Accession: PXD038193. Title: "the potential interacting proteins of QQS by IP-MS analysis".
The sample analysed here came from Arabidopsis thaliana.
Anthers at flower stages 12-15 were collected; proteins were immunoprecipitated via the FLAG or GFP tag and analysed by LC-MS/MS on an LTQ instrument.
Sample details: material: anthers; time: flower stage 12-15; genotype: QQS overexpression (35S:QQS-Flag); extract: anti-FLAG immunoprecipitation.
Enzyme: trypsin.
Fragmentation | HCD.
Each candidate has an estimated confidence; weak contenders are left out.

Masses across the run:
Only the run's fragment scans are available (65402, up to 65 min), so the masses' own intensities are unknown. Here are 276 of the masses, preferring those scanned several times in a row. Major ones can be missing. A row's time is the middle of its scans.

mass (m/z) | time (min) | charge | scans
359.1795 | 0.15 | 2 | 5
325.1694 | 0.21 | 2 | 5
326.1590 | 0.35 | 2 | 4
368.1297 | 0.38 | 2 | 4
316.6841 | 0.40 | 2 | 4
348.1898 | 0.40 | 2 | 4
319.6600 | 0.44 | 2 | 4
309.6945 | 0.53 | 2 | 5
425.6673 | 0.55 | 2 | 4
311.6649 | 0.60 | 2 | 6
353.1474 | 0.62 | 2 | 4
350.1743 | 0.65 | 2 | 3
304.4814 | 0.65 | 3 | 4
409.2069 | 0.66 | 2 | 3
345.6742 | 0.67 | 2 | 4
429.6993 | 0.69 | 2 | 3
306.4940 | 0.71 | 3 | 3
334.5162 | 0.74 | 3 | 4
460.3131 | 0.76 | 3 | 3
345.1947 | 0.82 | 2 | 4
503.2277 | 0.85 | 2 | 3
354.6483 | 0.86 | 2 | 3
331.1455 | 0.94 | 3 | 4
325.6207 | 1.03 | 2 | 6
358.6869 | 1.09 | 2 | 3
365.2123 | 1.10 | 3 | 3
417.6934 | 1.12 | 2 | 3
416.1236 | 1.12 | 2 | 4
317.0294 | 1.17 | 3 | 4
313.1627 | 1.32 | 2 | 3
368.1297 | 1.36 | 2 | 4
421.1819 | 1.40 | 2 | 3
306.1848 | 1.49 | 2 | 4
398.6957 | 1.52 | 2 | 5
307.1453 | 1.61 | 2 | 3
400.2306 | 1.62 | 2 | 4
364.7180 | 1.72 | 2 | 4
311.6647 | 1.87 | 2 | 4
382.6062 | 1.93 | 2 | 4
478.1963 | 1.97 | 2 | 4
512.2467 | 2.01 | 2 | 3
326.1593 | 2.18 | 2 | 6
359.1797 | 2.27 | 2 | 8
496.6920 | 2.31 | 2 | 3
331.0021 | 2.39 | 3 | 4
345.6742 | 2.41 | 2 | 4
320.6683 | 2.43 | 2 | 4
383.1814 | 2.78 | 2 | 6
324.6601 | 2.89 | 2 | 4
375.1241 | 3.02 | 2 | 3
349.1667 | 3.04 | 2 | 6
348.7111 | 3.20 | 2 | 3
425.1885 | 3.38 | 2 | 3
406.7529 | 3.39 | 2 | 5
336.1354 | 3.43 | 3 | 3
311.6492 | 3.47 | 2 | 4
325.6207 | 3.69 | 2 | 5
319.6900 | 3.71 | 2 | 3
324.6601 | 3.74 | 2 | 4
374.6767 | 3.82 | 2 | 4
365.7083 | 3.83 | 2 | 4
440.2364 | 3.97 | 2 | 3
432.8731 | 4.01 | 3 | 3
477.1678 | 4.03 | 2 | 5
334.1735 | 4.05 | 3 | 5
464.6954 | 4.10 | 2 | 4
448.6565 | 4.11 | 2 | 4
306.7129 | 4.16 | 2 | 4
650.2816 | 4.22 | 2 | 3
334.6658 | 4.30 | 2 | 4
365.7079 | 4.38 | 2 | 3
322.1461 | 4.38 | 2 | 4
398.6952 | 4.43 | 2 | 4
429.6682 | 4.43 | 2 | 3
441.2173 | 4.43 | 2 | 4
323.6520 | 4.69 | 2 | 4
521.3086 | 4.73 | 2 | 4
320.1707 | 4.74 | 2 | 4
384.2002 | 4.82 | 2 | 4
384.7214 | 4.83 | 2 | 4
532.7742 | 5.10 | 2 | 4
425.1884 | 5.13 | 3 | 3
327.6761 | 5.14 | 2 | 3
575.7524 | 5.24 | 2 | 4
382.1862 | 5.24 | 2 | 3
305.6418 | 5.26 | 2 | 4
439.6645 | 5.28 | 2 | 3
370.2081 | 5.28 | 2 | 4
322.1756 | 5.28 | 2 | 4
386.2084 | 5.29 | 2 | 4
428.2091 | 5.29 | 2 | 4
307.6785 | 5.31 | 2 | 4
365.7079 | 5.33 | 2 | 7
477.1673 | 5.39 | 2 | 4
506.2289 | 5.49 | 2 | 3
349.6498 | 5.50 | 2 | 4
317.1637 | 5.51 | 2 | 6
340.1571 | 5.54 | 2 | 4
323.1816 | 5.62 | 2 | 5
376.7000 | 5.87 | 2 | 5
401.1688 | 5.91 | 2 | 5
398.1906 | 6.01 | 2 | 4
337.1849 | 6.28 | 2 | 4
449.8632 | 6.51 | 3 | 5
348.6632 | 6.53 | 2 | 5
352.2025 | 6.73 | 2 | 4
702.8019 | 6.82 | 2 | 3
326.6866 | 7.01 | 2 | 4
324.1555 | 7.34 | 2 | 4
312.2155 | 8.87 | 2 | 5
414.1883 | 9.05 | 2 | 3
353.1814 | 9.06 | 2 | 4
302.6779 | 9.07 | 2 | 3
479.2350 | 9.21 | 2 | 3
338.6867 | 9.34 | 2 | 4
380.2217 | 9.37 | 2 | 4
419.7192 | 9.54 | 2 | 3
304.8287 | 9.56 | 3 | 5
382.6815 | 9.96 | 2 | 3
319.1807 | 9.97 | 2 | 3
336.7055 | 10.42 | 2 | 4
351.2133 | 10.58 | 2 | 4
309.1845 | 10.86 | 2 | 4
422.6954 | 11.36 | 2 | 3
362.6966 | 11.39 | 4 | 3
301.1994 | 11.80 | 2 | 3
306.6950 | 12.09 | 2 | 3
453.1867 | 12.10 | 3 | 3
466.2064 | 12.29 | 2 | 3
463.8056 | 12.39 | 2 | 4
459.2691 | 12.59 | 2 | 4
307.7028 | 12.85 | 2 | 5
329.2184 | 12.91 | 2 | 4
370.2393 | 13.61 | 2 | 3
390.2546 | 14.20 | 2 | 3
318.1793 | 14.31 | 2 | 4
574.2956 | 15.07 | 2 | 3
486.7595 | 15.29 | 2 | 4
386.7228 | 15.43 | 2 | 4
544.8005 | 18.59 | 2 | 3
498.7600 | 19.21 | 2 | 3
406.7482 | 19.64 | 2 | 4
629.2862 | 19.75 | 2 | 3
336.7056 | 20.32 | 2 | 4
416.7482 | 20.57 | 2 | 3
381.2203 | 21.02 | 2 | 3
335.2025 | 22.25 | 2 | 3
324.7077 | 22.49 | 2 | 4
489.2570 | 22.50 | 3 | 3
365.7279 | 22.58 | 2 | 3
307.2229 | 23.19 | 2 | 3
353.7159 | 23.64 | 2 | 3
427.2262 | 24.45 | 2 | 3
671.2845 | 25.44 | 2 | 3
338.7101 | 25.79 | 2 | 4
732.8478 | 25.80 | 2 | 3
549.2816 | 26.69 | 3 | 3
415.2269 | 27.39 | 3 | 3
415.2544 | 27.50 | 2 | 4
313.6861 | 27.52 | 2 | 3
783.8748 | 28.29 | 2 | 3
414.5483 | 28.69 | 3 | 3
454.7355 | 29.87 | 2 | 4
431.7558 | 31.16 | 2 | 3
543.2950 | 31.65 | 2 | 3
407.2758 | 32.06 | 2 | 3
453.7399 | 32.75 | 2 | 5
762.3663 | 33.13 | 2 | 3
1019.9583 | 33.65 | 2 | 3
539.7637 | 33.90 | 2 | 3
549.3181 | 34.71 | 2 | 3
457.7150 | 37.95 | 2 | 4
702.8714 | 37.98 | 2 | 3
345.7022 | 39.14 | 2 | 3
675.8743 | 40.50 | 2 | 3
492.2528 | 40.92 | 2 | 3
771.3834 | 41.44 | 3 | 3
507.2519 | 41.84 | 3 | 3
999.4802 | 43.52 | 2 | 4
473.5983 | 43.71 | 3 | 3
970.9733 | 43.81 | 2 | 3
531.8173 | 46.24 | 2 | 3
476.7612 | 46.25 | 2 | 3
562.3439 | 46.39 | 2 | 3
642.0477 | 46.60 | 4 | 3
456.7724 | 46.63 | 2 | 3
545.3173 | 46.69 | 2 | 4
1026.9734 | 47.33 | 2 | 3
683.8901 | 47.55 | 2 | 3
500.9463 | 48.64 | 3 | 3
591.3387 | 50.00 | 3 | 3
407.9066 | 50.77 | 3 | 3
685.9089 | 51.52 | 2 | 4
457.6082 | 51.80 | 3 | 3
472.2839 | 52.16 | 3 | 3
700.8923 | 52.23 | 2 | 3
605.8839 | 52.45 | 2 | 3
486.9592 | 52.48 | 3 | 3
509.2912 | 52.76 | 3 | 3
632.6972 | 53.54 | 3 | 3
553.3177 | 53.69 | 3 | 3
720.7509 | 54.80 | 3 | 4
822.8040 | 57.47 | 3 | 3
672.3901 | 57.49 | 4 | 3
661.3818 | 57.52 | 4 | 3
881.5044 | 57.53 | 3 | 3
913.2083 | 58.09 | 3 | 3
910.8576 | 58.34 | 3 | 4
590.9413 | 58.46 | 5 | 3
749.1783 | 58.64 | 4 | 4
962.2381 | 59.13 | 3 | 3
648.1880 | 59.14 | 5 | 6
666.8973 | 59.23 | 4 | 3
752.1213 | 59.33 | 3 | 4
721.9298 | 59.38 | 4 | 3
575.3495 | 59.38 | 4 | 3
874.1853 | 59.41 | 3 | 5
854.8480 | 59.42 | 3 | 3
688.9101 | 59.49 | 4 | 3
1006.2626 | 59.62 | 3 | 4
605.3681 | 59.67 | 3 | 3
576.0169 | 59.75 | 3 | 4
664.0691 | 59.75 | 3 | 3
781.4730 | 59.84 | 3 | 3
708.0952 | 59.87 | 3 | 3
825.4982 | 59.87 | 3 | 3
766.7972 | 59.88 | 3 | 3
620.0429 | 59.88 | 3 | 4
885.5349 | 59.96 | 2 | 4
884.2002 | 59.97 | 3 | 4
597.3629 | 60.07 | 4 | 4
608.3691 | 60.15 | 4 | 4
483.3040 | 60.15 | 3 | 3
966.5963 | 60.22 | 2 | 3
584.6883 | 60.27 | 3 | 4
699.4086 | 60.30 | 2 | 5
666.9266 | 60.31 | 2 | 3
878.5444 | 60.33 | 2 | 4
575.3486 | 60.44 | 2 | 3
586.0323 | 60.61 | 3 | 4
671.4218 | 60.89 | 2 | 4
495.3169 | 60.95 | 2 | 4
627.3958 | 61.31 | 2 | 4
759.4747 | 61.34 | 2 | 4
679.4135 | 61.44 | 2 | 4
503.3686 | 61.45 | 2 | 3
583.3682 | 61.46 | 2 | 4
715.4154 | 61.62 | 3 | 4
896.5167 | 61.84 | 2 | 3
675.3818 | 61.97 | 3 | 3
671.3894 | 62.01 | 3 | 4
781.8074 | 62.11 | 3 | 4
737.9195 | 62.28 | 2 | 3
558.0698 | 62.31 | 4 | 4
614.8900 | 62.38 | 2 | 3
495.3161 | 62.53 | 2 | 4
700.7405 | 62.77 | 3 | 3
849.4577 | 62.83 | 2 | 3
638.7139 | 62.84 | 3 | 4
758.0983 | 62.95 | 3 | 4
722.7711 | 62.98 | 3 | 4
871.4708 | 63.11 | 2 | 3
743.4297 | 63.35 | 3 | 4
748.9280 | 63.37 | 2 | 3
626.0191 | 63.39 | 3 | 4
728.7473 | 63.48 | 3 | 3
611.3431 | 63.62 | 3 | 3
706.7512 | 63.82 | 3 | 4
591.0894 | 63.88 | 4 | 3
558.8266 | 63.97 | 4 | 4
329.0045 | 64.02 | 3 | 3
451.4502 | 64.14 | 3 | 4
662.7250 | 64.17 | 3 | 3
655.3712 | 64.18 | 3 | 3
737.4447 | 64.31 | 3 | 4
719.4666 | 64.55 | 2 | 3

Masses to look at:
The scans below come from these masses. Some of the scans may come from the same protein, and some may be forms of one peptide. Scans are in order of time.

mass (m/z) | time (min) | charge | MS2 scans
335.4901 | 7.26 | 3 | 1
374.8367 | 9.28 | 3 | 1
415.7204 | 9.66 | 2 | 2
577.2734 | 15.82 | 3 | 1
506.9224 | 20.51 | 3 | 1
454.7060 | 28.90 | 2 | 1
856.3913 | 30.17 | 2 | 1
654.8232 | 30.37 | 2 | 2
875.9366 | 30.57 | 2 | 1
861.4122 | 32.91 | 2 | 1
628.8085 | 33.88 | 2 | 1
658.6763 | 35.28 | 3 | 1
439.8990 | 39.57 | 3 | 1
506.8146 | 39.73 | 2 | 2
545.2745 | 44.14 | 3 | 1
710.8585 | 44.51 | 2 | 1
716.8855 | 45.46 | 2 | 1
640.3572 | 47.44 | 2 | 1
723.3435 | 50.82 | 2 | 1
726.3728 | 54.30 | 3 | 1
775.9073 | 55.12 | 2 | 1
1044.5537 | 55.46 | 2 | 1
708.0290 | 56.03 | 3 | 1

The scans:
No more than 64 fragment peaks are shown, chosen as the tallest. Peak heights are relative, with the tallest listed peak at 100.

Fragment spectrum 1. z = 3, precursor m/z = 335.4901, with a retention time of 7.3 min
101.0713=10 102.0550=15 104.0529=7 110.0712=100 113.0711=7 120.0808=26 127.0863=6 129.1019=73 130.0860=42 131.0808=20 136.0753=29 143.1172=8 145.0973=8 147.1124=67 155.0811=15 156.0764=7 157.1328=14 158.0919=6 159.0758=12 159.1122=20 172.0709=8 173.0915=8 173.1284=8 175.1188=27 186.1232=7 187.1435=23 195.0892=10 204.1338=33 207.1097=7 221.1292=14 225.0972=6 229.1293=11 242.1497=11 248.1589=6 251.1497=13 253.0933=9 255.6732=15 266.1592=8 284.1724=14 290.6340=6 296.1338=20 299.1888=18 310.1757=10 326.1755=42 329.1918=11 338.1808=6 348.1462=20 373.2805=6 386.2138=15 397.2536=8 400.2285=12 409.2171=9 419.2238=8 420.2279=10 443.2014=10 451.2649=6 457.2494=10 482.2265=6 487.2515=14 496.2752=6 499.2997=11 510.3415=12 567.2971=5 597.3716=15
Peptide candidates:
1) HGTFHDYK, probability 98%
Fragment annotation:
Imm-H	110.07
y1-18	129.10
y1	147.11
y1-17	130.09
Imm-Y	136.08
Imm-F	120.08
b3	296.13
b6^2	348.15
y2	310.18
b4	443.20
b2	195.09
b5^2	290.63

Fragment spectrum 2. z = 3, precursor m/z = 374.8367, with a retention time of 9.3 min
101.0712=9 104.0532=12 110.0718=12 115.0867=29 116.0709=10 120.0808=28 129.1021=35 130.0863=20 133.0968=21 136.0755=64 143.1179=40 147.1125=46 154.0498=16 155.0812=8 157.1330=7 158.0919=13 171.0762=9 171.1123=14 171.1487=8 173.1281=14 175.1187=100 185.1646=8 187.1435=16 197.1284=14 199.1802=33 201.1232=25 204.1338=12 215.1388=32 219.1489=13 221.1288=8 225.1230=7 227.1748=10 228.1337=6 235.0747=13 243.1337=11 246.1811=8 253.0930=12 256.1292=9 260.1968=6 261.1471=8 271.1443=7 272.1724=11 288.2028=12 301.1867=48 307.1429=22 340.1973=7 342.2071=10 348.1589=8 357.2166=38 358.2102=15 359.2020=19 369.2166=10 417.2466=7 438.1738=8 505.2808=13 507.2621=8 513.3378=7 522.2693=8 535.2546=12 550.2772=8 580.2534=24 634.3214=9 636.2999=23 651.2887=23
Peptide candidates:
1) DHANYYSPR, probability 99%
Fragment annotation:
y1	175.12
Imm-Y	136.08
y3	359.20
y1-17	158.09
Imm-H	110.07
b2	253.09
y2	272.17
b4	438.17
y4	522.27

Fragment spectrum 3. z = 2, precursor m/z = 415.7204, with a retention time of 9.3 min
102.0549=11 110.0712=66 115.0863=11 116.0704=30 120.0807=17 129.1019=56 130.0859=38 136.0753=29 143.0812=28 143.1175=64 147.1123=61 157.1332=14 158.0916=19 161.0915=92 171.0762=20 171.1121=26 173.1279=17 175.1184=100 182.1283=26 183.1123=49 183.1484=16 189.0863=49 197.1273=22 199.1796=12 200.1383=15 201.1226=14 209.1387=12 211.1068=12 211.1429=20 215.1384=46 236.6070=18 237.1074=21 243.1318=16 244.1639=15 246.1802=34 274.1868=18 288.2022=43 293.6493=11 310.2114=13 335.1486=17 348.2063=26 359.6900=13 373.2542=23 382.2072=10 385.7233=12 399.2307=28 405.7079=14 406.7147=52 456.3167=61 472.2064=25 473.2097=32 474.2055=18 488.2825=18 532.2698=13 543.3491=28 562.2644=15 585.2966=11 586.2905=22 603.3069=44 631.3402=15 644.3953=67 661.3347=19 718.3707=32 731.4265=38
Peptide candidates:
1) QVDDVVR, probability 99%
Fragment annotation:
y1	175.12
prec-18^2	406.71
y5	603.31
y3	373.25
y1-17	158.09
y2	274.19
y4	488.28
a2	200.14
b2-17	211.11
y5-18	585.30

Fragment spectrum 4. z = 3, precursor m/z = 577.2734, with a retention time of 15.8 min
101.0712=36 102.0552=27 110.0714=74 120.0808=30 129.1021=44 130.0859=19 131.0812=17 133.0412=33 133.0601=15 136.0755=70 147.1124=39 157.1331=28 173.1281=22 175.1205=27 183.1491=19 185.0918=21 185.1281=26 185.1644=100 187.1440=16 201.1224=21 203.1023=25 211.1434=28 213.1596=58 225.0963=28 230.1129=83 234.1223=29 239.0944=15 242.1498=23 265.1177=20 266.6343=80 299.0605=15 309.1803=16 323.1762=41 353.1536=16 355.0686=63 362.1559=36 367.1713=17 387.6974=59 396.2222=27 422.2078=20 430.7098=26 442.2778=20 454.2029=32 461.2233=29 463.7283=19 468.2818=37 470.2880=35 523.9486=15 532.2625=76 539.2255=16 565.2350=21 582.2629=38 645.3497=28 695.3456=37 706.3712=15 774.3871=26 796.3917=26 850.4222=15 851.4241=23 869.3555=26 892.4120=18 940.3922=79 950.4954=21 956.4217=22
Peptide candidates:
1) HSHVALEC[Carbamidomethyl]TLQSHPN, probability 99%
Fragment annotation:
y2	230.11
b5^2	266.63
b5	532.26
Imm-H	110.07
b7^2	387.70
b6^2	323.18
y5	582.26
y6	695.35
Imm-Q	101.07
b3	362.16
Imm-C(cam)	133.04
y4	454.20
b4	461.22
b2	225.10
b6	645.35
Imm-E	102.06
y7	796.39
b7	774.39
y8	956.42
y5-17	565.24
y3	367.17
internal QSH	353.15
y1	133.06

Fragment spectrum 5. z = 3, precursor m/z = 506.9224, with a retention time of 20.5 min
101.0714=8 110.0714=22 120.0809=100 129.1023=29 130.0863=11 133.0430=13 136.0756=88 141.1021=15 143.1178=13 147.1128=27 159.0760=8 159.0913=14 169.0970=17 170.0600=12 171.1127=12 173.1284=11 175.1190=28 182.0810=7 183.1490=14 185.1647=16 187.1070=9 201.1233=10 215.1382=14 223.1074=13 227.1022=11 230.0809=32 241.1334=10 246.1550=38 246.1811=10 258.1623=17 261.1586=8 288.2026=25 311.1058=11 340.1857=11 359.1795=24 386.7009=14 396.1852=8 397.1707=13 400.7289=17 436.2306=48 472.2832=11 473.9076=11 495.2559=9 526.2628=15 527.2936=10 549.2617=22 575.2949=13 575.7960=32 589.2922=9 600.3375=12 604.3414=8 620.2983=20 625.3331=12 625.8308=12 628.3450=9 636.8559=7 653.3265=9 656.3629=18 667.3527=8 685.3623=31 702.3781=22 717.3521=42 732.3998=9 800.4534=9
Peptide candidates:
1) QGLDVASYGTGSHVK, probability 90%
Fragment annotation:
Imm-Y	136.08
y7	685.36
y1-18	129.10
y1	147.11
Imm-H	110.07
b4-17	397.17
y1-17	130.09
y2	246.18
y5	527.29
b5-18	495.26
b7-18	653.33
y6	628.35
b4-18	396.19
a1	101.07

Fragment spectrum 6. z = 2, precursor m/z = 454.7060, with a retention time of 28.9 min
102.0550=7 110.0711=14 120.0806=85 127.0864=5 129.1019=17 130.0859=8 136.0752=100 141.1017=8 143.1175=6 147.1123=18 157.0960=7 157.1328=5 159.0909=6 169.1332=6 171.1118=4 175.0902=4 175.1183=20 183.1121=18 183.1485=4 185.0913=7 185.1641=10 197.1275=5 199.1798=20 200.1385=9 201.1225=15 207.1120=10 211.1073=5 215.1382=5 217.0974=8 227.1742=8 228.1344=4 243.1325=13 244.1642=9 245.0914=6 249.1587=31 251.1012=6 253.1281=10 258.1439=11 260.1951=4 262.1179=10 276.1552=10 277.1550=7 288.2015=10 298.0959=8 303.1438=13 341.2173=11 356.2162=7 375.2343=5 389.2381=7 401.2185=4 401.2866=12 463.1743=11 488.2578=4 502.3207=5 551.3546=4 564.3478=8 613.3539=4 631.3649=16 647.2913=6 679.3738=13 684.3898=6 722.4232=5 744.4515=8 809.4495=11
Peptide candidates:
1) FNAIC[Carbamidomethyl]HF, probability 30%
Fragment annotation:
Imm-F	120.08
Imm-H	110.07
y2	303.14
y3	463.17
b2	262.12
b2-17	245.09
y5	647.29

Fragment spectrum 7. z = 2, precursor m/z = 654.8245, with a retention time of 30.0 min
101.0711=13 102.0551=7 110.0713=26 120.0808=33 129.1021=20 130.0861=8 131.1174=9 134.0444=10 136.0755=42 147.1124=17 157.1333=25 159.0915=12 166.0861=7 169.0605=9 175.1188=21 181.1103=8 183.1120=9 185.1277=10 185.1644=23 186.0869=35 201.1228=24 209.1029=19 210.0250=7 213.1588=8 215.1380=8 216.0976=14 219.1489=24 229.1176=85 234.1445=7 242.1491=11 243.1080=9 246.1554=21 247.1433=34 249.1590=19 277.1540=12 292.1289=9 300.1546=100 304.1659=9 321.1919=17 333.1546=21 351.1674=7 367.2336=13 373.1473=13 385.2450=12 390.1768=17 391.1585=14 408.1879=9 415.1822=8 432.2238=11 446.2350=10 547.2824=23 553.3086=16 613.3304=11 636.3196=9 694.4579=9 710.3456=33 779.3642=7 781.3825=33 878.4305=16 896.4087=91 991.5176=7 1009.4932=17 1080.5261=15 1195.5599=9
Peptide candidates:
1) LDAIDAYTAEAR, probability 99%
Fragment annotation:
b3	300.15
y8	896.41
b2	229.12
Imm-Y	136.08
y7	781.38
y6	710.35
internal AI-28	157.13
a2	201.12
y5	547.28
y2	246.16
y1	175.12
y9	1009.49
y10	1080.53
internal AI	185.13
y4	446.24
y11	1195.56
internal DAID	415.18
Imm-E	102.06

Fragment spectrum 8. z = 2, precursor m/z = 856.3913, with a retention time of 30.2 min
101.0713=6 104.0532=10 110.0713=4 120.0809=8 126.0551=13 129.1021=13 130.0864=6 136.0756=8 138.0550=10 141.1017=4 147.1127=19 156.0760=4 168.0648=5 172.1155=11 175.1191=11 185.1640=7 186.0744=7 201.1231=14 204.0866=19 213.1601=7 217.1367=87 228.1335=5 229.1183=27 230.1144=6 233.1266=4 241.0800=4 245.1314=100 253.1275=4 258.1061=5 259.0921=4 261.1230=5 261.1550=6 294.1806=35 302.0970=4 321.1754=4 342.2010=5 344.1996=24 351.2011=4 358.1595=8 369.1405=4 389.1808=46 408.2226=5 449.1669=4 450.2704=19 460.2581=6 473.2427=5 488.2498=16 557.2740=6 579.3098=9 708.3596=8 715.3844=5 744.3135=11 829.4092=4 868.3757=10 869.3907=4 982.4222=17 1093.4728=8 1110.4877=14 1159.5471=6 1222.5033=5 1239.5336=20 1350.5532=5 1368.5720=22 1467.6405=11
Peptide candidates:
1) MLVEEQNC[Carbamidomethyl]EEGVFK, probability 99%
Fragment annotation:
b2	245.13
a2	217.14
y2	294.18
internal VE	229.12
b3	344.20
y11	1368.57
y10	1239.53
y1	147.11
y4	450.27
y8	982.42
y9	1110.49
internal VE-28	201.12
y1-18	129.10
y12	1467.64
Imm-M	104.05
y5	579.31
internal VEE	358.16
Imm-F	120.08
y6	708.36
internal LV	213.16
internal LV-28	185.16
y1-17	130.09
Imm-Q	101.07
internal EQ-28	230.11
y10-17	1222.50
b4	473.24
internal LVE	342.20
y11-18	1350.55
internal EQ	258.11
internal EE-18	241.08
internal EE	259.09

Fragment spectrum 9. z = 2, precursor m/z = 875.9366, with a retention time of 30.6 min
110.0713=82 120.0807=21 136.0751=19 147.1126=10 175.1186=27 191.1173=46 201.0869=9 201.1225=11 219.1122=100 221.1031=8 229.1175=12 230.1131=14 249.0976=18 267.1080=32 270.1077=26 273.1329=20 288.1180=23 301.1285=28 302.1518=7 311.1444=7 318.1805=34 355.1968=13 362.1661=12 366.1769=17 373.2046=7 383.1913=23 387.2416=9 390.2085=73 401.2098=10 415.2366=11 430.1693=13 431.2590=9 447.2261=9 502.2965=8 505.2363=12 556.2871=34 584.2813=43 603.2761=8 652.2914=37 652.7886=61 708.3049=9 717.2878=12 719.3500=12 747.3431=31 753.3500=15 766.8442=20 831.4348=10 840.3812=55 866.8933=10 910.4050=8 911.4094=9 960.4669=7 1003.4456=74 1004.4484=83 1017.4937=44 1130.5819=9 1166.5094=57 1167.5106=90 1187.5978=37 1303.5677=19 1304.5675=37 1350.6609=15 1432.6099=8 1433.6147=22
Peptide candidates:
1) EASLYGLGENSQANGIK, probability 99%
Fragment annotation:
y10	1017.49
y12	1187.60
b3-18	270.11
b4-18	383.19
b3	288.12
Imm-Y	136.08
b13-17	1303.57
y13	1350.66
y8	831.43
y1	147.11
y4	431.26
b2	201.09
y11	1130.58
y5	502.30
b6-18	603.28
y9	960.47
Probably mixed in: AFVEHYYSTFDTNR (2+, m/z 875.40): y1 175.12, b2 219.11, b3 318.18, y3 390.21, b4 447.23, y4 505.24, b5 584.28, b6 747.34, y6 753.35, y7 840.38, b7 910.41, y8 1003.45, y9 1166.51, y11 1432.61

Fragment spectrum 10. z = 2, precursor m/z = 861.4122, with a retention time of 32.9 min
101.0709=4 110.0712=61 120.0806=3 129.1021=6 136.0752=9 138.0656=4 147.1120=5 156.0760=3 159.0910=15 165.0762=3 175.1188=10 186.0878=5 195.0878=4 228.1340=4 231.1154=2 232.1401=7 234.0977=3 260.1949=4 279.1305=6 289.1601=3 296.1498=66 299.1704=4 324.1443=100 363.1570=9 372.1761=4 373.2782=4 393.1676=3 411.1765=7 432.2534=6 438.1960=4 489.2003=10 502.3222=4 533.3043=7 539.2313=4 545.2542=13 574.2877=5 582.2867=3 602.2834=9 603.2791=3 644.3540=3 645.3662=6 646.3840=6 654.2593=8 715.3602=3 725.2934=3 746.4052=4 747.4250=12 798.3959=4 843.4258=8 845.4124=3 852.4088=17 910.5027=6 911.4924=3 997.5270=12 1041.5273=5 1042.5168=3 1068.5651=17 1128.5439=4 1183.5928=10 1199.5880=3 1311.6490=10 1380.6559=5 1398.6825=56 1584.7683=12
Peptide candidates:
1) HWSQDASYTLTSIGR, probability 99%
Fragment annotation:
b2	324.14
a2	296.15
Imm-H	110.07
y13	1398.68
y10	1068.57
prec-18^2	852.41
Imm-W	159.09
y7	747.43
y14	1584.77
y9	997.53
y11	1183.59
y1	175.12
y12	1311.65
Imm-Y	136.08
b5	654.26
y5	533.30
y2	232.14
b3	411.18
y4	432.25
y8	910.50
y6	646.38
y13-18	1380.66
Imm-Q	101.07
b4	539.23
b6	725.29
b3-18	393.17

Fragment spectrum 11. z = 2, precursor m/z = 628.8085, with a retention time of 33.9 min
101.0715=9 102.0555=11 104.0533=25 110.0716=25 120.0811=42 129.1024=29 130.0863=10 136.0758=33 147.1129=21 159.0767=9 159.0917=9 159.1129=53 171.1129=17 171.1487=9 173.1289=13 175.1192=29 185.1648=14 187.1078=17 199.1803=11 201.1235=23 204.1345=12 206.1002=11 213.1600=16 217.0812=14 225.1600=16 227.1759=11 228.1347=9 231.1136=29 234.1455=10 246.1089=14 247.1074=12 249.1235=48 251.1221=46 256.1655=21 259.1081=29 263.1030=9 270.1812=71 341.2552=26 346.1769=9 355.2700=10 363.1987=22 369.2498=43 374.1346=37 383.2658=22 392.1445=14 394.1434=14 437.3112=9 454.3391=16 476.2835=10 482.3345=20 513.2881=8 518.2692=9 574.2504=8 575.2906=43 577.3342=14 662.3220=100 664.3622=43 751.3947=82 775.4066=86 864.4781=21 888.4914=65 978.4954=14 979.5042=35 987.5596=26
Peptide candidates:
1) EFDLSSTISTR with an M+1 precursor, probability 90%
Fragment annotation:
y7	751.39
a2	249.12
y6	664.36
Imm-F	120.08
b3-18	374.13
y9	979.50
b2-18	259.11
y1	175.12
y3	363.20
y8	864.48
y5	577.33
b3	392.14
a1	102.06
y4	476.28
b5-18	574.25

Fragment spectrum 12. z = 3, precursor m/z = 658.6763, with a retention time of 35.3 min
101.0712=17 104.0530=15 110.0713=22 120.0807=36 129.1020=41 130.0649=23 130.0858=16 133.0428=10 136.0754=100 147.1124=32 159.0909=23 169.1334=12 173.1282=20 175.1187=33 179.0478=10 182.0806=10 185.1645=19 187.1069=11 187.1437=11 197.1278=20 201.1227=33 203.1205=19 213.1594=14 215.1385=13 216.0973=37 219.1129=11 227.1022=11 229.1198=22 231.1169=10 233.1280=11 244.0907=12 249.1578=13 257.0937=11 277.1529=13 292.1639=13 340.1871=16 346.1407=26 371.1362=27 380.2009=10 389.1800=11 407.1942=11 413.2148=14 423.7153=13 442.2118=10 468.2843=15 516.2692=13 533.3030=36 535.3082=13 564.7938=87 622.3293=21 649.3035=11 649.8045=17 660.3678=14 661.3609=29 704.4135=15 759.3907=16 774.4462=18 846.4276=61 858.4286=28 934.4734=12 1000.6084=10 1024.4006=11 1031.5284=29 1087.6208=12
Peptide candidates:
1) SQYKPELPPC[Carbamidomethyl]LQGTTVR, probability 99%
Fragment annotation:
Imm-Y	136.08
y10^2	564.79
b7	846.43
b2	216.10
y5	533.30
y1	175.12
y6	661.36
y9	1031.53
y7	774.45
Imm-Q	101.07
internal PEL	340.19
internal KPEL	468.28
y9^2	516.27
y8	934.47
Imm-C(cam)	133.04

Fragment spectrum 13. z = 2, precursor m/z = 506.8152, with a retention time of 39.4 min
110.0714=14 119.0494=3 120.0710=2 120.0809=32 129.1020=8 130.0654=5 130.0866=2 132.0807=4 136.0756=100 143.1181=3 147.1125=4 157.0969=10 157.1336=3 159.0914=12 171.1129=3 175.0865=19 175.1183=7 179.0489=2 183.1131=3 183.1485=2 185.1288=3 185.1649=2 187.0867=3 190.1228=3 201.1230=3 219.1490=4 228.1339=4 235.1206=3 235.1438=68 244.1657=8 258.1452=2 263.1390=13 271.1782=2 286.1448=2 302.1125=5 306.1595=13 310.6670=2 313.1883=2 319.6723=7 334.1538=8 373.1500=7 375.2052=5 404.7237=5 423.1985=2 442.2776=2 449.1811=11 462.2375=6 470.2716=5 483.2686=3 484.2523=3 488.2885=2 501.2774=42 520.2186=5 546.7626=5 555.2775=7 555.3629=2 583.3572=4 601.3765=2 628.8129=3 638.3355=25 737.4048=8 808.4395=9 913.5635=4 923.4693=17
Peptide candidates:
1) VGAAILIMPK, probability 90%
Fragment annotation:
b2	157.10
y2	244.17
a2	129.10
y3	375.21
b3	228.13
y1	147.11
y4	488.29
y5	601.38
y1-17	130.09
Probably mixed in: YVFWDAVHPTQR (3+, m/z 506.92): y1 175.12, b2 263.14, y4 501.28, y5 638.34, y6 737.40, y7 808.44, y8 923.47

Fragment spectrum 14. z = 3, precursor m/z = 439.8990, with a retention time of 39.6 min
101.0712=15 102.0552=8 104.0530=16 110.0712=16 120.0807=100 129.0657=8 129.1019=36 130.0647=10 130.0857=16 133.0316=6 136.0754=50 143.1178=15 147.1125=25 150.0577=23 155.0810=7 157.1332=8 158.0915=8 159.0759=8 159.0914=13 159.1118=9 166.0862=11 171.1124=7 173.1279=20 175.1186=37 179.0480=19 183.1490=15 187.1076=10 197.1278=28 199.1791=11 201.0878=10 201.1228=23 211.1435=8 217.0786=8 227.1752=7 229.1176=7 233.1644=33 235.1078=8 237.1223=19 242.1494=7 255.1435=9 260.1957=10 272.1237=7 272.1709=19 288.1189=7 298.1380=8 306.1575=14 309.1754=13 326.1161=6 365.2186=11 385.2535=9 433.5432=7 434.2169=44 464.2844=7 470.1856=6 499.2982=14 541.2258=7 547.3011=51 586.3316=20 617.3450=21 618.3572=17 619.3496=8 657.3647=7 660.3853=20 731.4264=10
Peptide candidates:
1) VSEAEAALLQMR, probability 99%
Fragment annotation:
y4	547.30
y3	434.22
y1	175.12
y5	660.39
Imm-M	104.05
Imm-Q	101.07
y2	306.16
b2	187.11
y6	731.43
a2	159.11
y1-17	158.09
Imm-E	102.06
b3-18	298.14
internal AEA	272.12
internal SEA	288.12

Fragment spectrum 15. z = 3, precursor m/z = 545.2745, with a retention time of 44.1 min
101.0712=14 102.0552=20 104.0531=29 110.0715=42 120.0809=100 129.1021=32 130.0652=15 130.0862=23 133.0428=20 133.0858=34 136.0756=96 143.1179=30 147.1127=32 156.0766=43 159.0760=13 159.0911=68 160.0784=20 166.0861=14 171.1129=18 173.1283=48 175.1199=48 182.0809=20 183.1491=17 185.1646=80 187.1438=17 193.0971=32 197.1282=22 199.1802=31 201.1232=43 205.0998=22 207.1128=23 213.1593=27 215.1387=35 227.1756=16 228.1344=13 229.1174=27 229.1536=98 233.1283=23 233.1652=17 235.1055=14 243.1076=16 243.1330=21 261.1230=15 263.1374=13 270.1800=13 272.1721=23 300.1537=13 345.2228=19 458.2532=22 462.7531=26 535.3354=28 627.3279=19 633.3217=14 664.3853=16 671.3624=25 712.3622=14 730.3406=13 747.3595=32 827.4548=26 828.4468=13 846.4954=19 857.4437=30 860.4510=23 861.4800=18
Peptide candidates:
1) TTALQC[Carbamidomethyl]VLNTDIER, probability 90%
Fragment annotation:
y1	175.12
y6	747.36
y7	860.45
Imm-C(cam)	133.04
Imm-E	102.06
Imm-Q	101.07
y5	633.32
y6-17	730.34

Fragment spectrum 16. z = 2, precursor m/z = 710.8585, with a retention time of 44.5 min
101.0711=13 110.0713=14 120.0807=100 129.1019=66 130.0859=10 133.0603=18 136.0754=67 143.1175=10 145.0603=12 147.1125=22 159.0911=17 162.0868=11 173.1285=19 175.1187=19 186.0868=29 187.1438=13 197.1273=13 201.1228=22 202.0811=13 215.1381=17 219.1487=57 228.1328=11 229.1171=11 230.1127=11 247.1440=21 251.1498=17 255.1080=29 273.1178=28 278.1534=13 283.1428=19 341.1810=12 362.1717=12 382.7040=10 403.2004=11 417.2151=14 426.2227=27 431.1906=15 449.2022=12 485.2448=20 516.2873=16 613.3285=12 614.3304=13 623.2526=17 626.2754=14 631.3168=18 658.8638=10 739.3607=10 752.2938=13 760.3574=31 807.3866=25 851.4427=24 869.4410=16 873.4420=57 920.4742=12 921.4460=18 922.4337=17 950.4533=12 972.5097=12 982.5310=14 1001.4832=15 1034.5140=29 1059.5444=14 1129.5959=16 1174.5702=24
Peptide candidates:
1) VFDSVLEDLNNR, probability 99%
Fragment annotation:
Imm-F	120.08
a2	219.15
y7	873.44
y6	760.36
y10	1174.57
b2	247.14
y1	175.12
y5	631.32
y4	516.29
b4-18	431.19
y9	1059.54
y8	972.51
b4	449.20
b3	362.17
y3	403.20

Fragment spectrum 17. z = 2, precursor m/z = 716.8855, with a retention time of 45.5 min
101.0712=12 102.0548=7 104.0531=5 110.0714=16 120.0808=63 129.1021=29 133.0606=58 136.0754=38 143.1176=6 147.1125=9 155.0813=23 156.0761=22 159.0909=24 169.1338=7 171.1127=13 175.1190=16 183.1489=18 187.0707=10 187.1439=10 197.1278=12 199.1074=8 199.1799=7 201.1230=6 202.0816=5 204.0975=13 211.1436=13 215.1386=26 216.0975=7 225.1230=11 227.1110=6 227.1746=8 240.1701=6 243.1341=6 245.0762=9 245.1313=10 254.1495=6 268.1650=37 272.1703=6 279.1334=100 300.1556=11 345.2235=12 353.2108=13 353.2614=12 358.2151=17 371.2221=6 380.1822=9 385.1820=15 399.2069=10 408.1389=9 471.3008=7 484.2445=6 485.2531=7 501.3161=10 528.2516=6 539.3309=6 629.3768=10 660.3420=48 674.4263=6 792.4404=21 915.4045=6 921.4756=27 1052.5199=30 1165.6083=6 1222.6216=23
Peptide candidates:
1) LPGLMEYQGVGLR, probability 99%
Fragment annotation:
y12^2	660.34
Imm-Y	136.08
b3	268.17
y9	1052.52
y8	921.48
y11	1222.62
y7	792.44
a2	183.15
y1	175.12
b2	211.14
y3	345.22
Imm-Q	101.07
y5	501.32
internal PGLM	399.21
y6	629.38
Imm-E	102.05
a3	240.17
internal PGLME	528.25
y10	1165.61
Imm-M	104.05

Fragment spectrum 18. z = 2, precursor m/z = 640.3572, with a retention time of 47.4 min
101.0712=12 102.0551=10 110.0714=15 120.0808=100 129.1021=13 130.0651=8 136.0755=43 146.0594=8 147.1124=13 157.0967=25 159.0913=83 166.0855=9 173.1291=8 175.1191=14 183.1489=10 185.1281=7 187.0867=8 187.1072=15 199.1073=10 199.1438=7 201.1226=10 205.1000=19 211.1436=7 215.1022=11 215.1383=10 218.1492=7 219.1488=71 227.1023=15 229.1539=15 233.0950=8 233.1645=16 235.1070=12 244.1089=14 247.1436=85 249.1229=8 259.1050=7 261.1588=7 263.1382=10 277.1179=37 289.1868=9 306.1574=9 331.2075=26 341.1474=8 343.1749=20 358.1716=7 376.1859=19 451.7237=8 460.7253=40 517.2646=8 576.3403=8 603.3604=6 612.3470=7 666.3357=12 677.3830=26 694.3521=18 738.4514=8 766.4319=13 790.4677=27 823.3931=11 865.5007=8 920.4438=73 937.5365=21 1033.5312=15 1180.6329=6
Peptide candidates:
1) VGWFLTTSVAAK, probability 99%
Fragment annotation:
Imm-F	120.08
Imm-W	159.09
y8	790.47
y7	677.38
b2	157.10
y9	937.54
b3	343.17
y1	147.11
a2	129.10
y2-17	201.12
y3	289.19
y6	576.34
y2	218.15
y11	1180.63

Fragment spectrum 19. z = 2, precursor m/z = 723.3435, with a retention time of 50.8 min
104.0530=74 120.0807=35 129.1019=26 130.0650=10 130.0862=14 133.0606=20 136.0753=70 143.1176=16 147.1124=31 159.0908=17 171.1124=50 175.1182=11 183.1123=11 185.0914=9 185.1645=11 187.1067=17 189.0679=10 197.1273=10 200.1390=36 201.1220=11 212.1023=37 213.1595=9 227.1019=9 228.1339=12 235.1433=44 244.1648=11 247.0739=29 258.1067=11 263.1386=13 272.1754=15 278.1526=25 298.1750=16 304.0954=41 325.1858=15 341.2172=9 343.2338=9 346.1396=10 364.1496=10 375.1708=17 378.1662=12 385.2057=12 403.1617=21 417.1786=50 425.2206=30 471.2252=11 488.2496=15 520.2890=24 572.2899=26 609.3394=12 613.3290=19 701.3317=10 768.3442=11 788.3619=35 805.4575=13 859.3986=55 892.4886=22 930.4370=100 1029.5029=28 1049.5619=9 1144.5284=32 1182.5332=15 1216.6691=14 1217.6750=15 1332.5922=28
Peptide candidates:
1) IGMDVAASEFFMK, probability 99%
Fragment annotation:
y8	930.44
Imm-M	104.05
y7	859.40
b4	417.18
b2	171.11
internal GMD	304.10
y6	788.36
Imm-F	120.08
y10	1144.53
y1	147.11
y3	425.22
internal MD	247.07
y12	1332.59
y9	1029.50
y4	572.29
y1-18	129.10
y2	278.15
internal GMDV	403.16
a2	143.12
y1-17	130.09
internal SEF	364.15
y5	701.33
internal GM	189.07
internal MDV	346.14

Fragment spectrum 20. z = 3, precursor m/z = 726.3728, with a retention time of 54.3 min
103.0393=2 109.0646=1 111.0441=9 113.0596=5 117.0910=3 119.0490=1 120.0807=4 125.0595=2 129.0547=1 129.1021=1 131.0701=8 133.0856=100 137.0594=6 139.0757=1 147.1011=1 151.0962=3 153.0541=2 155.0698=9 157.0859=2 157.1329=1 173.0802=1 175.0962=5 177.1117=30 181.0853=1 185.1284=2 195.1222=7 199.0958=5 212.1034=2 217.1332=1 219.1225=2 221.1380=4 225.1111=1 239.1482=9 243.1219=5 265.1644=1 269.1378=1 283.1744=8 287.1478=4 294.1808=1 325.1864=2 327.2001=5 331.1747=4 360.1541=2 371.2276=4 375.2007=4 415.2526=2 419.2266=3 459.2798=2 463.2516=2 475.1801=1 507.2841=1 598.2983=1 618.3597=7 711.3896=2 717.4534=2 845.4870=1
Peptide candidates:
1) ALLC[Carbamidomethyl]GTLPFDDENIPNLFK, probability 60%
Fragment annotation:
y5	618.36
Imm-F	120.08
b2	185.13
b7-18	711.39
a2	157.13
y2	294.18
b6-18	598.30
y7	845.49
y1-18	129.10

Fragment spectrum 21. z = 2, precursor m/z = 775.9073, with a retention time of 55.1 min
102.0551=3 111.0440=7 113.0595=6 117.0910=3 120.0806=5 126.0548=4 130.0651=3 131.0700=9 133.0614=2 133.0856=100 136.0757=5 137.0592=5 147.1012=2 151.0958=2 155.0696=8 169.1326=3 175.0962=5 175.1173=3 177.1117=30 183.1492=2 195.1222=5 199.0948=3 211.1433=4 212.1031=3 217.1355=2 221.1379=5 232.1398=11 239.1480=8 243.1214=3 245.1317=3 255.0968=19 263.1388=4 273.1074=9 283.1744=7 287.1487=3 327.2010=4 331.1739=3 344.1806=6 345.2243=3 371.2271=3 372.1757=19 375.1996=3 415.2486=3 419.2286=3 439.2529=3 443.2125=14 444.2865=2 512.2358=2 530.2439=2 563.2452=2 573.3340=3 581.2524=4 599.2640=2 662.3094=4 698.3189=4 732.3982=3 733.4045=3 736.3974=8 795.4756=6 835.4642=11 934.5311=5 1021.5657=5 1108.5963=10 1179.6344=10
Peptide candidates:
1) [Acetyl]-TEVASSVVYEVLGR, probability 99%
Fragment annotation:
b3	372.18
b2-18	255.10
b4	443.21
y7	835.46
y2	232.14
y11	1179.63
y10	1108.60
b2	273.11
y6	736.40
a3	344.18
y9	1021.57
Imm-Y	136.08
y8	934.53
Imm-E	102.06
y5	573.33
y1	175.12
y3	345.22
b5	530.24
b6-18	599.26
b5-18	512.24

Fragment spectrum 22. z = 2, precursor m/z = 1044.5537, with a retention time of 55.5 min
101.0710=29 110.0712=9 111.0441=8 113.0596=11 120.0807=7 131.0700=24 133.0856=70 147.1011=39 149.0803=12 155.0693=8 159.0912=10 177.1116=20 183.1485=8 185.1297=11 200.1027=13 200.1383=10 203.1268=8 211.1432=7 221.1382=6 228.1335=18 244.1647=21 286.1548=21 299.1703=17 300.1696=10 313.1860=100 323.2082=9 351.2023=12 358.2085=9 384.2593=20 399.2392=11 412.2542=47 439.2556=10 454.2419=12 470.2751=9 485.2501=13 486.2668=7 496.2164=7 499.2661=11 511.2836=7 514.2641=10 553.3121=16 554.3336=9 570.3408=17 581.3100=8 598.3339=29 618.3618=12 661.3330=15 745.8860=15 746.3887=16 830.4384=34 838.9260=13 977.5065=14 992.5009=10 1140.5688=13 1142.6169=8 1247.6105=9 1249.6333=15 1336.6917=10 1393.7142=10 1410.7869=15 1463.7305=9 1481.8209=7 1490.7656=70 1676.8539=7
Peptide candidates:
1) LAQVWPGPVYFPDFLNPK, probability 99%
Fragment annotation:
b3	313.19
y13	1490.77
b4	412.25
y7	830.44
Imm-Q	101.07
b5	598.33
internal VW	286.15
y2	244.16
a4	384.26
internal QV	228.13
internal AQV	299.17
a5	570.34
y13^2 isotope	746.39
internal PGPVYF	661.33
y13^2	745.89
y8	977.51
internal AQ	200.10
y9	1140.57
y14^2	838.93
internal AQVW	485.25
internal PGPV	351.20
y5	618.36
b2	185.13
Imm-W	159.09
internal PGPVY	514.26
internal QV-28	200.14
y11	1336.69
y12	1393.71
y3	358.21
b5-17	581.31
y14	1676.85
Imm-F	120.08

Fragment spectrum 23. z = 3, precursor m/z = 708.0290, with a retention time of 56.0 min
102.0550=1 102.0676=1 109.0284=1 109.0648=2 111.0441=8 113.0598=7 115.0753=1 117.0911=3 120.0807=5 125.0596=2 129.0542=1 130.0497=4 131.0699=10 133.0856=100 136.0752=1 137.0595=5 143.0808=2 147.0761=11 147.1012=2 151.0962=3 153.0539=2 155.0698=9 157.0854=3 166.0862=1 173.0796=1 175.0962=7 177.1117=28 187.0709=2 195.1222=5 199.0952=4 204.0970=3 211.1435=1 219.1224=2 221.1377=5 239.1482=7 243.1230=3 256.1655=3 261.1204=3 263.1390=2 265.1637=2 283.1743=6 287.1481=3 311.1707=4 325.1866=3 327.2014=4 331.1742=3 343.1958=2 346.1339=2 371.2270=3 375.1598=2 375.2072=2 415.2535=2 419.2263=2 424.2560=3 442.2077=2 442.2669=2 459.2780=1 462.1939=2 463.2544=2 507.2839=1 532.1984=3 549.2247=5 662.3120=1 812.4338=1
Peptide candidates:
1) AALSVMASVTDVLTTISSNGGQ, probability 99%
Fragment annotation:
y1	147.08
y6	549.22
y1-17	130.05
b5-18	424.26
b4-18	325.19
b3	256.17
y6-17	532.20
y2	204.10
y3	261.12
b4	343.20
b2	143.08
y2-17	187.07
b5	442.27
y4	375.16
y5	462.19
y7	662.31
b9-18	812.43

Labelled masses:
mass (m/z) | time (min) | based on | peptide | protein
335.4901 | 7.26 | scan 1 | HGTFHDYK | ABCF3
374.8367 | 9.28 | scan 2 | DHANYYSPR | XYL1
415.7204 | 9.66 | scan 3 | QVDDVVR | P67
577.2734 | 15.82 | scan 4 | HSHVALEC[Carbamidomethyl]TLQSHPN | PFP-ALPHA1 (or a close relative)
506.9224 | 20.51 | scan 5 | QGLDVASYGTGSHVK | RNA polymerase II subunit A C-terminal domain phosphatase SSU72 (A0A178WB11)
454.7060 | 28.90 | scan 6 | FNAIC[Carbamidomethyl]HF (only a guess) | PFP-ALPHA1 (or a close relative), if the peptide is right
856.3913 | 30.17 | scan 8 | MLVEEQNC[Carbamidomethyl]EEGVFK | P67
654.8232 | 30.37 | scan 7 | LDAIDAYTAEAR | ABCF3
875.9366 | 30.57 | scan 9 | EASLYGLGENSQANGIK | XYL1
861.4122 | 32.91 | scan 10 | HWSQDASYTLTSIGR | PFP-ALPHA1
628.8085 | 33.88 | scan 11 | EFDLSSTISTR with an M+1 precursor | AAA+ ATPase domain-containing protein (A0A178UYB6)
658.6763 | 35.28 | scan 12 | SQYKPELPPC[Carbamidomethyl]LQGTTVR | PFP-ALPHA1
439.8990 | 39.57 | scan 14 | VSEAEAALLQMR | P67
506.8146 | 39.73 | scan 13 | VGAAILIMPK | 4CL1
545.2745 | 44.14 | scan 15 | TTALQC[Carbamidomethyl]VLNTDIER | ABCF3
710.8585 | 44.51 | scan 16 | VFDSVLEDLNNR | RNA polymerase II subunit A C-terminal domain phosphatase SSU72 (A0A178WB11)
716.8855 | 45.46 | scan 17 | LPGLMEYQGVGLR | KIN10
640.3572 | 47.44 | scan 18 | VGWFLTTSVAAK | P67
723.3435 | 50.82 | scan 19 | IGMDVAASEFFMK | ENO1
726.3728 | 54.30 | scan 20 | ALLC[Carbamidomethyl]GTLPFDDENIPNLFK (uncertain) | KIN10 (or a close relative), if the peptide is right
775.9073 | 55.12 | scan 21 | [Acetyl]-TEVASSVVYEVLGR | ABCF3
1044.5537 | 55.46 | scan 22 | LAQVWPGPVYFPDFLNPK | XYL1 (or a close relative)
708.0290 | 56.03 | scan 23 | AALSVMASVTDVLTTISSNGGQ | PFP-ALPHA1

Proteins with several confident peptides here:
- Scans 1, 7, 15 and 21: 4 peptides of ABC transporter F family member 3 (ABCF3, Q8H0V6). These scans cover residues 2-15, 246-259, 307-318 and 701-708 of its 715 residues.
- Scans 2, 9 and 22: 3 peptides of Alpha-xylosidase 1 (XYL1, Q9S7Y7). These scans cover residues 174-190, 399-416 and 620-628 of its 915 residues. 1 of the peptides could also come from a close relative.
- Scans 3, 8, 14 and 18: 4 peptides of Pentatricopeptide repeat-containing protein At4g16390, chloroplastic (P67, Q8GWE0). These scans cover residues 437-448, 471-477, 529-542 and 677-688 of its 702 residues.
- Scans 4, 10, 12 and 23: 4 peptides of Pyrophosphate--fructose 6-phosphate 1-phosphotransferase subunit alpha 1 (PFP-ALPHA1, Q9SYP2). These scans cover residues 19-35, 269-283, 492-506 and 593-614 of its 614 residues. 1 of the peptides could also come from a close relative. Scan 6 may belong here too.
- Scans 5 and 16: 2 peptides of RNA polymerase II subunit A C-terminal domain phosphatase SSU72 (AXX17_At1g68100, A0A178WB11). These scans cover residues 103-117 and 205-216 of its 284 residues.